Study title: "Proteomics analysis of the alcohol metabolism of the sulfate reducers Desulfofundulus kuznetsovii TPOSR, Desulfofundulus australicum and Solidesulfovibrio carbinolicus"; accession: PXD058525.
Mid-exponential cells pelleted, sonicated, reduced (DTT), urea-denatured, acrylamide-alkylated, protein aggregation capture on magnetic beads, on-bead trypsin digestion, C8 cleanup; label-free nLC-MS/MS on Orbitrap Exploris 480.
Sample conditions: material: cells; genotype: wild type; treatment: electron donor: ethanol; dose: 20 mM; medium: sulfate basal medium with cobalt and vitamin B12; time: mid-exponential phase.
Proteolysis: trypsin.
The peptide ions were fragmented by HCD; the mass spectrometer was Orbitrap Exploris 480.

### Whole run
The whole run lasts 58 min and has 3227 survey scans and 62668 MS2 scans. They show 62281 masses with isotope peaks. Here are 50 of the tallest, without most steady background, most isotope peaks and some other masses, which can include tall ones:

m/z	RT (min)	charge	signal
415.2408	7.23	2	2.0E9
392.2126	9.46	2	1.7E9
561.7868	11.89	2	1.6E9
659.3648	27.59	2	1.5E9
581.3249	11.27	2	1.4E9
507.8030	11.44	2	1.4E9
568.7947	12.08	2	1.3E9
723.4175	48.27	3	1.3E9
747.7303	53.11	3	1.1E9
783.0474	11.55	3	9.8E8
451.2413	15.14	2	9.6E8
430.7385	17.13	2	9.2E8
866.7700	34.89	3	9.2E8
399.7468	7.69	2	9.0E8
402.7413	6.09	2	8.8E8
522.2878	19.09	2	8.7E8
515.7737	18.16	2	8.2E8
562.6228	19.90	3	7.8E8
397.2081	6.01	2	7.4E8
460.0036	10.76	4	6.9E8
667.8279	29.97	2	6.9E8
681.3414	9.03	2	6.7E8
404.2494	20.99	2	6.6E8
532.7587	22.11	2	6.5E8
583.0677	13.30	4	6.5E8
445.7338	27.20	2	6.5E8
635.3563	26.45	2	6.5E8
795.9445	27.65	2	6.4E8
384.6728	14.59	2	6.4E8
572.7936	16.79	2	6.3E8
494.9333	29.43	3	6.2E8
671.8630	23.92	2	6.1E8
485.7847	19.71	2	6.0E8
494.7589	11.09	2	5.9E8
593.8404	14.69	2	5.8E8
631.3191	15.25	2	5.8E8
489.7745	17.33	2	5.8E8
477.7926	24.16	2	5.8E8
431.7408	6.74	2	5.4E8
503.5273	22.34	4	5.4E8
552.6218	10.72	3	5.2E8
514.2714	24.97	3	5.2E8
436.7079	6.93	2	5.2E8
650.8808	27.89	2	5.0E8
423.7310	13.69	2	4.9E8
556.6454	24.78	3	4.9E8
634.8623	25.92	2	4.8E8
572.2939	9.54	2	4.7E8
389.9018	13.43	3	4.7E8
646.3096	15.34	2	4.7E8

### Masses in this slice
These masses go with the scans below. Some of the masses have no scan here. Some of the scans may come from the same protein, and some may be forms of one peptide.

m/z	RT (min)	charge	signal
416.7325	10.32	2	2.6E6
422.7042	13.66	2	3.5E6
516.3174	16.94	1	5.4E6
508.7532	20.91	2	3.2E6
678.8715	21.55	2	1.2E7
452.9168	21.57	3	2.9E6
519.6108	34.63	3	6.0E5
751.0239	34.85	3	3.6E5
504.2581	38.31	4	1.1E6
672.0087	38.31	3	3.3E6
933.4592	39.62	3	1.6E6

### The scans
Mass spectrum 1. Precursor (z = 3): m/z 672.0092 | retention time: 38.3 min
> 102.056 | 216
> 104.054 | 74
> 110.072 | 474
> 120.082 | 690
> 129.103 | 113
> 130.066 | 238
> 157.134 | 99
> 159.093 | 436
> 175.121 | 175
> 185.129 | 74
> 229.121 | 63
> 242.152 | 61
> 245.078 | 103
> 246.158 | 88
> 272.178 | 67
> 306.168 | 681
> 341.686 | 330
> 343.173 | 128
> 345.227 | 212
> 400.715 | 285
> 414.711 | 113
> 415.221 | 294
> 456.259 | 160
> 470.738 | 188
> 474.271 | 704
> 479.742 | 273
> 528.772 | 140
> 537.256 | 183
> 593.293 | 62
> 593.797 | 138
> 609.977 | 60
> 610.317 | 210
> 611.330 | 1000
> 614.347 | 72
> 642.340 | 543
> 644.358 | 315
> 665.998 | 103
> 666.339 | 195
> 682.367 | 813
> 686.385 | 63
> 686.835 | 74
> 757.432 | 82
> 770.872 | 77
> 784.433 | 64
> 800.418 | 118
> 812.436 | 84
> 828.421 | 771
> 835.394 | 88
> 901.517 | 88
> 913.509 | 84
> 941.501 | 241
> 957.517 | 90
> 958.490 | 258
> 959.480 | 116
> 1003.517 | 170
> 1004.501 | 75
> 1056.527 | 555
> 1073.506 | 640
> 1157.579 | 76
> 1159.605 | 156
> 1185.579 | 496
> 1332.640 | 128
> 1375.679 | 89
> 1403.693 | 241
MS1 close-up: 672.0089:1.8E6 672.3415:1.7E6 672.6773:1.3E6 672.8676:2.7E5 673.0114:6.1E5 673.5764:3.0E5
Assignment: ADRIWWIDEFAHEVAR (0.99)
From: NYN domain-containing protein (C3Y92_04275, A0A4P6HN03, Solidesulfovibrio carbinolicus)
Assignments: 611.330: y5 | 682.367: y6 | 828.421: b6 | 474.271: y4 | 120.082: immonium F | 306.168: y5++ | 1073.506: y9 | 1056.527: b8 | 642.340: b5 | 1185.579: b9 | 110.072: immonium H | 159.093: immonium W | 341.686: y6++ | 415.221: y7++ | 479.742: y8++ | 958.490: y8 | 1403.693: b11 | 941.501: b7 | 102.056: immonium E | 345.227: y3 | 666.339: precursor-NH3+++ | 470.738: y8-H2O++ | 537.256: y9++ | 175.121: y1 | 456.259: b4 | 528.772: b8++ | 593.797: y10++ | 1332.640: b10 | 343.173: b3 | 414.711: b6++ | 665.998: precursor-H2O+++ | 245.078: internal-DE | 1375.679: a11 | 246.158: y2 | 835.394: b13++ | 913.509: a7 | 770.872: b12++ | 1157.579: a9 | 686.835: y11++ | 614.347: a5 | 229.121: y4-NH3++ | 593.293: b9++
Apparently also in the isolation window: AIGVDMLPAMLGR, 2+, precursor 672.37. Ions: 185.129: b2 | 242.152: b3 | 644.358: y6 | 1003.517: y9 | 1159.605: y11

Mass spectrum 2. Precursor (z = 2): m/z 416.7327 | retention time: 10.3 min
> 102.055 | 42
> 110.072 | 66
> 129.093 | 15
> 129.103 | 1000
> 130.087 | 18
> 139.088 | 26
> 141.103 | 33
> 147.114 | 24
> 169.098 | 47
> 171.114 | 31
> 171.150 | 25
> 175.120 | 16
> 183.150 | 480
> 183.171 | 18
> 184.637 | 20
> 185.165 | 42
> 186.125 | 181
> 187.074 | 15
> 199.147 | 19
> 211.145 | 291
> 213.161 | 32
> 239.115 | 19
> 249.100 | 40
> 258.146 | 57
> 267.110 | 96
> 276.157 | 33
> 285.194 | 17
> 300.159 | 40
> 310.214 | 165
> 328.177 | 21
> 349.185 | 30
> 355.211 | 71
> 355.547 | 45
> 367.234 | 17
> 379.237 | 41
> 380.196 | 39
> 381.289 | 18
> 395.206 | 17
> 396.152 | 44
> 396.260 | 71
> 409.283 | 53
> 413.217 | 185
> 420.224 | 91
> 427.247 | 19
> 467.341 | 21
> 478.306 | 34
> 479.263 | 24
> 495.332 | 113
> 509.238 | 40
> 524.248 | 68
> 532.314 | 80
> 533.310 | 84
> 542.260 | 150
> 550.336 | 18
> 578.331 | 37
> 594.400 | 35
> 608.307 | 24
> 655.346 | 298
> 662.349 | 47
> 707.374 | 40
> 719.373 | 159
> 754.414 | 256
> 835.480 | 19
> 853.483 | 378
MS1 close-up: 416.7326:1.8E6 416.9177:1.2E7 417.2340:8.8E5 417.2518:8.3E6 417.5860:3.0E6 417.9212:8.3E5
Assignment: LGELASSR (0.90)
From: Uncharacterized protein (C3Y92_10105, A0A4P6HNE9, Solidesulfovibrio carbinolicus)
Assignments: 719.373: y7 | 420.224: y4 | 533.310: y5 | 662.349: y6 | 102.055: immonium E | 300.159: b3 | 171.114: b2 | 349.185: y3 | 175.120: y1
Apparently also in the isolation window: GKPIVVLEHEK, 3+, precursor 416.92. Ions: 147.114: y1 | 186.125: b2 | 276.157: y2 | 413.217: y3 | 495.332: b5 | 542.260: y4 | 594.400: b6 | 655.346: y5 | 754.414: y6 | 853.483: y7

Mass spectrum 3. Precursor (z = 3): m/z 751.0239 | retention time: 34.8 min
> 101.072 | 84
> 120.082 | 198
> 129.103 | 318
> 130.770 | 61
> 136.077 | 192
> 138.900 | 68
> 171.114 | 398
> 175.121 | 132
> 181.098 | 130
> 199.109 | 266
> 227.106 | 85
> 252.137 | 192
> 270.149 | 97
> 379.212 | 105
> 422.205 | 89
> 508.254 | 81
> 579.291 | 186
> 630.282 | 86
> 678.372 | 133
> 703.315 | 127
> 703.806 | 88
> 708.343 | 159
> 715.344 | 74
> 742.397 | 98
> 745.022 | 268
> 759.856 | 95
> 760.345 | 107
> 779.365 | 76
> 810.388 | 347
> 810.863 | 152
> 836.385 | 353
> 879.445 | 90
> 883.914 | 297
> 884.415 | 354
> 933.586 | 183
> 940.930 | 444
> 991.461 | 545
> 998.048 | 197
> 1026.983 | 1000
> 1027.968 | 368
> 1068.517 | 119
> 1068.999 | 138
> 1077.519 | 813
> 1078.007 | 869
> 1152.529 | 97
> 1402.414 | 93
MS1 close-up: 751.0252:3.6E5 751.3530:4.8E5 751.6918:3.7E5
Assignment: not identified

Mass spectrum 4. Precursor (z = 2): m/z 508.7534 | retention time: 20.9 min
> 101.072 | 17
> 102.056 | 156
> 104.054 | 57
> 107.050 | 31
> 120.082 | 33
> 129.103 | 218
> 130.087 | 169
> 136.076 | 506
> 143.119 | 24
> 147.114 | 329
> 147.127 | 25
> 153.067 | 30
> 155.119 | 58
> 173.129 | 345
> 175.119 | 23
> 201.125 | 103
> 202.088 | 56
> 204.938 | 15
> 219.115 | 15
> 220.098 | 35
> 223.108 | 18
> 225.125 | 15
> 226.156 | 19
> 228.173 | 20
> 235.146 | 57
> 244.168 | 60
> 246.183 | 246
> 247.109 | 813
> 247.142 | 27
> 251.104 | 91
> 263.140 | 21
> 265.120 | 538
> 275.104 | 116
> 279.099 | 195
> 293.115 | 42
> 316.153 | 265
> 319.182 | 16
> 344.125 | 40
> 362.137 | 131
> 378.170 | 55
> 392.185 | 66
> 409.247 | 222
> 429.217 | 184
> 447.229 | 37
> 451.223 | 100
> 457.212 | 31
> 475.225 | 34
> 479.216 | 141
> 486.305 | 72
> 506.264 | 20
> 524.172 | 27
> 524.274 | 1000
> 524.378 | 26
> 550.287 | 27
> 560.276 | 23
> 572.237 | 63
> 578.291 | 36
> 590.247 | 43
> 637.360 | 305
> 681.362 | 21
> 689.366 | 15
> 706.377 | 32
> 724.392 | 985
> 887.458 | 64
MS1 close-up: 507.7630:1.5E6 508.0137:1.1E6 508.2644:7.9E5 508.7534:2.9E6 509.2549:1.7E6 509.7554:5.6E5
Assignment: EYSIDYVK (0.99)
From: NYN domain-containing protein (C3Y92_04275, A0A4P6HN03, Solidesulfovibrio carbinolicus)
Assignments: 524.274: y4 | 724.392: y6 | 265.120: a2 | 136.076: immonium Y | 173.129: internal-SI-CO | 147.114: y1 | 637.360: y5 | 316.153: internal-SID | 246.183: y2 | 409.247: y3 | 129.103: y1-H2O | 279.099: internal-DY | 130.087: y1-NH3 | 102.056: a1 | 479.216: internal-YSID | 362.137: b3-H2O | 275.104: b2-H2O | 201.125: internal-SI | 251.104: internal-YS | 392.185: internal-IDY | 887.458: y7 | 235.146: internal-YV-CO | 378.170: internal-DYV | 590.247: b5-H2O | 293.115: b2 | 475.225: b4-H2O | 706.377: y6-H2O | 263.140: internal-YV | 506.264: y4-H2O | 228.173: y2-H2O | 223.108: internal-YS-CO | 319.182: y5++

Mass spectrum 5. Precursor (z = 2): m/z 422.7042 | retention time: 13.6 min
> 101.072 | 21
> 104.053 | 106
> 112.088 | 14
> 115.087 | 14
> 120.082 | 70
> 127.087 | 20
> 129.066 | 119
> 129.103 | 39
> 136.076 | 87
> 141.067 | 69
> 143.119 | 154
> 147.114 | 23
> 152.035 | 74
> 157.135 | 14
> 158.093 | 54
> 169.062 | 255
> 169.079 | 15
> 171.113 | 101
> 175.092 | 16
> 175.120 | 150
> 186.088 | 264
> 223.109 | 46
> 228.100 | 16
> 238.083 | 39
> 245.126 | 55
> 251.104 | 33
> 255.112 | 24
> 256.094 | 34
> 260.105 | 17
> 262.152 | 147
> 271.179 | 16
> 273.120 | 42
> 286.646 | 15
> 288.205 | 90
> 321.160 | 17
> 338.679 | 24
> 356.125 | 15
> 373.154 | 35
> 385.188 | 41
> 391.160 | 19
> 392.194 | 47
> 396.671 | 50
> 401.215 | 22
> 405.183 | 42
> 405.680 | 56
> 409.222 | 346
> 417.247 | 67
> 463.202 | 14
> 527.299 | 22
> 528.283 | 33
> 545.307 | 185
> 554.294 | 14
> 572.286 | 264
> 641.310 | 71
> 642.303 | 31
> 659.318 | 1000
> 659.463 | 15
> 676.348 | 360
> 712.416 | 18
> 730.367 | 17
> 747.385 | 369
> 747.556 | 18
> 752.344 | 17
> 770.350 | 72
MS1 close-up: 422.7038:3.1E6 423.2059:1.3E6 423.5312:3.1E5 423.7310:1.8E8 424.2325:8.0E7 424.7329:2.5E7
Assignment: GQSYFSR (0.90)
From: NYN domain-containing protein (C3Y92_04275, A0A4P6HN03, Solidesulfovibrio carbinolicus)
Assignments: 659.318: y5 | 409.222: y3 | 572.286: y4 | 186.088: b2 | 169.062: b2-NH3 | 175.120: y1 | 262.152: y2 | 136.076: immonium Y | 770.350: y6-NH3 | 641.310: y5-H2O | 120.082: immonium F | 245.126: a3 | 158.093: a2 | 392.194: y3-NH3 | 223.109: internal-SY-CO | 273.120: b3 | 385.188: y6-H2O++ | 256.094: b3-NH3 | 251.104: internal-SY | 255.112: b3-H2O | 101.072: immonium Q | 321.160: y5-H2O++ | 286.646: y4++ | 112.088: immonium R-NH3

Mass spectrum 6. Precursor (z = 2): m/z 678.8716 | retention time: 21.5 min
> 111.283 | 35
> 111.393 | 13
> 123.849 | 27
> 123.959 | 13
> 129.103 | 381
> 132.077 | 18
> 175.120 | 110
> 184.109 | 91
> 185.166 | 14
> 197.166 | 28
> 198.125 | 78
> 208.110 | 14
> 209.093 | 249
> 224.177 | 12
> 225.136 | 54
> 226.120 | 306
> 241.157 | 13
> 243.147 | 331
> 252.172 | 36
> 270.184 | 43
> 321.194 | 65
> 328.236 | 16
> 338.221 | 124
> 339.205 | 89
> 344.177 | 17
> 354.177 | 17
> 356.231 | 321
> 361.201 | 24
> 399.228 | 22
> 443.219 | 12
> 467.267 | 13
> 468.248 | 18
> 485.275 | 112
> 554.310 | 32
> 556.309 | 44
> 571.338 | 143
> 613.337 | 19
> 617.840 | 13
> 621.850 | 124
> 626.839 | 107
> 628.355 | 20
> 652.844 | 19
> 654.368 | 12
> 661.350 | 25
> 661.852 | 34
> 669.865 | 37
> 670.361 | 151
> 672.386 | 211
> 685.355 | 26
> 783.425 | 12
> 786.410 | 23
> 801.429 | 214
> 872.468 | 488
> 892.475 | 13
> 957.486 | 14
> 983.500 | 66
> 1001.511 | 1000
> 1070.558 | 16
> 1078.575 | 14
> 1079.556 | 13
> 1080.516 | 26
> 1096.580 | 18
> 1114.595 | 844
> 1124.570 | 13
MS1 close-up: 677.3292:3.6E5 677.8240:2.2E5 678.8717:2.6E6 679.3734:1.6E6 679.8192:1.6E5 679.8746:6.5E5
Assignment: NKLEAETPIWR (0.99)
From: NYN domain-containing protein (C3Y92_04275, A0A4P6HN03, Solidesulfovibrio carbinolicus)
Assignments: 1001.511: y8 | 1114.595: y9 | 872.468: y7 | 243.147: b2 | 356.231: b3 | 226.120: b2-NH3 | 801.429: y6 | 672.386: y5 | 670.361: precursor-NH3++ | 571.338: y4 | 338.221: b3-H2O | 621.850: y10++ | 485.275: b4 | 175.120: y1 | 339.205: b3-NH3 | 983.500: y8-H2O | 225.136: b2-H2O | 556.309: b5 | 669.865: precursor-H2O++ | 554.310: y4-NH3 | 685.355: b6 | 361.201: y2 | 786.410: b7 | 613.337: y10-NH3++ | 1096.580: y9-H2O | 468.248: b4-NH3 | 344.177: y2-NH3 | 328.236: a3 | 467.267: b4-H2O | 443.219: internal-LEAE | 783.425: y6-H2O

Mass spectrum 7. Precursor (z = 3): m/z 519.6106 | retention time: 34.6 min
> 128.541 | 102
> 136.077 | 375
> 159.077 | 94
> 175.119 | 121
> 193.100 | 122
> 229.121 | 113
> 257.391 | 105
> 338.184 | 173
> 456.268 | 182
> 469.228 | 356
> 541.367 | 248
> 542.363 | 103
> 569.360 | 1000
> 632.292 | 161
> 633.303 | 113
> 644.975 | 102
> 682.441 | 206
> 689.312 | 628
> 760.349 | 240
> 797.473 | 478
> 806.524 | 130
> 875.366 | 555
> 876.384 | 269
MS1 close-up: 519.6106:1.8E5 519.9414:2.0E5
Assignment: RLWLIDAGYMYR (0.99)
From: NYN domain-containing protein (C3Y92_04275, A0A4P6HN03, Solidesulfovibrio carbinolicus)
Assignments: 569.360: b4 | 689.312: y5 | 875.366: y7 | 797.473: b6 | 136.077: immonium Y | 469.228: y3 | 541.367: a4 | 760.349: y6 | 682.441: b5 | 456.268: b3 | 338.184: y2 | 632.292: y4 | 175.119: y1 | 229.121: internal-ID

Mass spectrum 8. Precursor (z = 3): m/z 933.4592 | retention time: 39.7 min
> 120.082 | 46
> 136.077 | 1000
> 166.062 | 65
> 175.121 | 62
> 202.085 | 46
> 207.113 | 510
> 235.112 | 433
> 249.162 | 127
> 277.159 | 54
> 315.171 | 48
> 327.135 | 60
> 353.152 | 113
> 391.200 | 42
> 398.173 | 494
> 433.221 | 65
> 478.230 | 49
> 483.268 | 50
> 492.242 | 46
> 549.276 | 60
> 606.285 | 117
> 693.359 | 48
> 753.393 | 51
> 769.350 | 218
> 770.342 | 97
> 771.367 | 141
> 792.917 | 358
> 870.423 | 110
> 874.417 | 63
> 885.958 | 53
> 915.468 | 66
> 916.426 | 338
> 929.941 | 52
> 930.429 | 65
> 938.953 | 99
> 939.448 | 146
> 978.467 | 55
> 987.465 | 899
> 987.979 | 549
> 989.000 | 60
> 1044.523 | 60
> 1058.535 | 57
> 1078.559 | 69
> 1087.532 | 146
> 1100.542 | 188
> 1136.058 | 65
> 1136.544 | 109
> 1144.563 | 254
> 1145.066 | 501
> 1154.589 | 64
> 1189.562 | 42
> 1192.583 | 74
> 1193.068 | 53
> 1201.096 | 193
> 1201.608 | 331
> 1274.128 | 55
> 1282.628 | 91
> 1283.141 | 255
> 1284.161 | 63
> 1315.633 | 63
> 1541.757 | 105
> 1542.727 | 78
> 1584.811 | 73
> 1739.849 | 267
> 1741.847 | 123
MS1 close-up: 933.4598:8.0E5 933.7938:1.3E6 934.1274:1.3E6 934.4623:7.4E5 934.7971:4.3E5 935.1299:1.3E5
Assignment: AYYLNSIPHPTPESQIAFYNWMR (0.99)
From: NYN domain-containing protein (C3Y92_04275, A0A4P6HN03, Solidesulfovibrio carbinolicus)
Assignments: 136.077: immonium Y | 987.465: y7 | 207.113: a2 | 1145.066: b20-H2O++ | 398.173: b3 | 235.112: b2 | 916.426: y6 | 1201.608: y20++ iso1 | 1739.849: y14 | 1283.141: y21++ iso1 | 1144.563: y19++ | 769.350: y5 | 1201.096: y20++ | 1100.542: y8 | 939.448: y15++ iso1 | 1087.532: y18++ | 771.367: y12++ | 606.285: y4 | 870.423: y14++ | 1541.757: y12 | 938.953: y15++ | 1282.628: y21++ | 1192.583: y20-NH3++ | 1136.058: y19-NH3++ | 930.429: y15-NH3++ | 433.221: internal-PHPT | 1315.633: y10 | 175.121: y1 | 327.135: internal-YY | 1274.128: y21-NH3++ | 978.467: y16-H2O++ | 929.941: y15-H2O++ | 478.230: internal-YLNS | 315.171: internal-LNS | 202.085: internal-NS | 492.242: y3 | 120.082: immonium F | 391.200: internal-YLN

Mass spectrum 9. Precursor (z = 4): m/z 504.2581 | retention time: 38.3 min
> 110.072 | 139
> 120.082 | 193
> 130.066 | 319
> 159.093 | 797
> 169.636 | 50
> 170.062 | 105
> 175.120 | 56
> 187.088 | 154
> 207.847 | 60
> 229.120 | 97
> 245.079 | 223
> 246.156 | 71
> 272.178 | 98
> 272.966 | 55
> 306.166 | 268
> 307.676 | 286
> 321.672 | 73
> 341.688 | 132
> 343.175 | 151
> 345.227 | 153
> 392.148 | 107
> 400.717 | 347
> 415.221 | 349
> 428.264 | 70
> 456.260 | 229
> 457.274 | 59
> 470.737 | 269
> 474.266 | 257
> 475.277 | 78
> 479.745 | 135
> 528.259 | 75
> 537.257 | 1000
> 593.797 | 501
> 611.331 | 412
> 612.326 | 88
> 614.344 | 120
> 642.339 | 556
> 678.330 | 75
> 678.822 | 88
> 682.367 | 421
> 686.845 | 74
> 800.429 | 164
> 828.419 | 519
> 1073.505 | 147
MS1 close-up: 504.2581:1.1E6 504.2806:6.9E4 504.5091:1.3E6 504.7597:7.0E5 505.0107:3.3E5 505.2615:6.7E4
Same neutral mass as scan 1, in a different charge state and at about the same time. Shared peaks include that scan's y6, y6++, y7++, y8++, y9, y9++, y10++ and y11++.
Assignment: ADRIWWIDEFAHEVAR (0.99)
From: NYN domain-containing protein (C3Y92_04275, A0A4P6HN03, Solidesulfovibrio carbinolicus)
Assignments: 537.257: y9++ | 159.093: immonium W | 642.339: b5 | 828.419: b6 | 593.797: y10++ | 682.367: y6 | 611.331: y5 | 415.221: y7++ | 470.737: y8-H2O++ | 306.166: y5++ | 474.266: y4 | 456.260: b4 | 245.079: internal-DE | 120.082: immonium F | 800.429: a6 | 345.227: y3 | 343.175: b3 | 1073.505: y9 | 110.072: immonium H | 479.745: y8++ | 341.688: y6++ | 614.344: a5 | 392.148: internal-DEF | 229.120: y4-NH3++ | 528.259: y9-H2O++ | 678.330: y11-NH3++ | 686.845: y11++ | 321.672: b5++ | 246.156: y2 | 428.264: a4 | 175.120: y1

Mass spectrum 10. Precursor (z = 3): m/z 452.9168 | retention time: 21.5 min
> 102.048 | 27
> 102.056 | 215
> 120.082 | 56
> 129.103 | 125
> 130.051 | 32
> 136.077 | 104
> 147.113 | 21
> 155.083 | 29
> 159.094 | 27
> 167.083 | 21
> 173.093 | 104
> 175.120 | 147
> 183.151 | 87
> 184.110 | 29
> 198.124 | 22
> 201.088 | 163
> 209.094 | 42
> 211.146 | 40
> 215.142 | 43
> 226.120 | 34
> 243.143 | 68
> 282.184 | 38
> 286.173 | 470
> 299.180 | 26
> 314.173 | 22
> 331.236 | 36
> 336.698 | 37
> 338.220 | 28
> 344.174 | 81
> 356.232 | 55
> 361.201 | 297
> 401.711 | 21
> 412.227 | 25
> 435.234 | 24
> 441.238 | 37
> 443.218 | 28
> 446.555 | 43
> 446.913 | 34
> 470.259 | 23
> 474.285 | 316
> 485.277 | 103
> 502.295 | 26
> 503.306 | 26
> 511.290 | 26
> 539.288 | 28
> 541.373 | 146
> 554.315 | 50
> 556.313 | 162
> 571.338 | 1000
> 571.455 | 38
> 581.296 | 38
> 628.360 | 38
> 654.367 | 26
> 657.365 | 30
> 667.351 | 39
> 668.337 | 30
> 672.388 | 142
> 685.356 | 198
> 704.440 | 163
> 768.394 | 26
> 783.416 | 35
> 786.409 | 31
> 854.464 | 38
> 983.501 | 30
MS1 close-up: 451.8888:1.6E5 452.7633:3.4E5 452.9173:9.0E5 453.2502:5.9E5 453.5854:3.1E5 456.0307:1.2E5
The same neutral mass as scan 6, in a different charge state and at about the same time. The peaks in common include that scan's b4, b5, b6, b7, y1, y2, y4 and y5.
Assignment: NKLEAETPIWR (0.99)
From: NYN domain-containing protein (C3Y92_04275, A0A4P6HN03, Solidesulfovibrio carbinolicus)
Assignments: 571.338: y4 | 286.173: y4++ | 474.285: y3 | 361.201: y2 | 102.056: immonium E | 685.356: b6 | 201.088: internal-EA | 556.313: b5 | 175.120: y1 | 672.388: y5 | 173.093: internal-EA-CO | 485.277: b4 | 183.151: internal-PI-CO | 344.174: y2-NH3 | 356.232: b3 | 554.315: y4-NH3 | 211.146: internal-PI | 667.351: b6-H2O | 854.464: y7-H2O | 441.238: internal-ETPI | 336.698: y5++ | 783.416: y6-H2O | 226.120: b2-NH3 | 446.913: precursor-H2O+++ | 786.409: b7 | 657.365: a6 | 983.501: y8-H2O | 443.218: internal-LEAE | 338.220: b3-H2O | 539.288: b5-NH3 | 159.094: immonium W | 768.394: b7-H2O | 314.173: internal-LEA

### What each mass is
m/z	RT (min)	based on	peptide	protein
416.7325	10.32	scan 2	LGELASSR	Uncharacterized protein (A0A4P6HNE9)
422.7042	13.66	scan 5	GQSYFSR	NYN domain-containing protein (A0A4P6HN03)
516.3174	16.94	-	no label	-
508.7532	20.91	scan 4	EYSIDYVK	NYN domain-containing protein (A0A4P6HN03)
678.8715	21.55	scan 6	NKLEAETPIWR	NYN domain-containing protein (A0A4P6HN03)
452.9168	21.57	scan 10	NKLEAETPIWR	NYN domain-containing protein (A0A4P6HN03)
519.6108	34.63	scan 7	RLWLIDAGYMYR	NYN domain-containing protein (A0A4P6HN03)
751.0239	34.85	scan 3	no label	-
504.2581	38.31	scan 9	ADRIWWIDEFAHEVAR	NYN domain-containing protein (A0A4P6HN03)
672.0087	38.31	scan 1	ADRIWWIDEFAHEVAR	NYN domain-containing protein (A0A4P6HN03)
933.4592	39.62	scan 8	AYYLNSIPHPTPESQIAFYNWMR	NYN domain-containing protein (A0A4P6HN03)

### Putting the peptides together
- Scans 1, 4, 5, 6, 7, 8, 9 and 10: 6 peptides of NYN domain-containing protein (C3Y92_04275, A0A4P6HN03, Solidesulfovibrio carbinolicus). These scans cover residues 5-31, 34-67 and 178-193 of its 199 residues.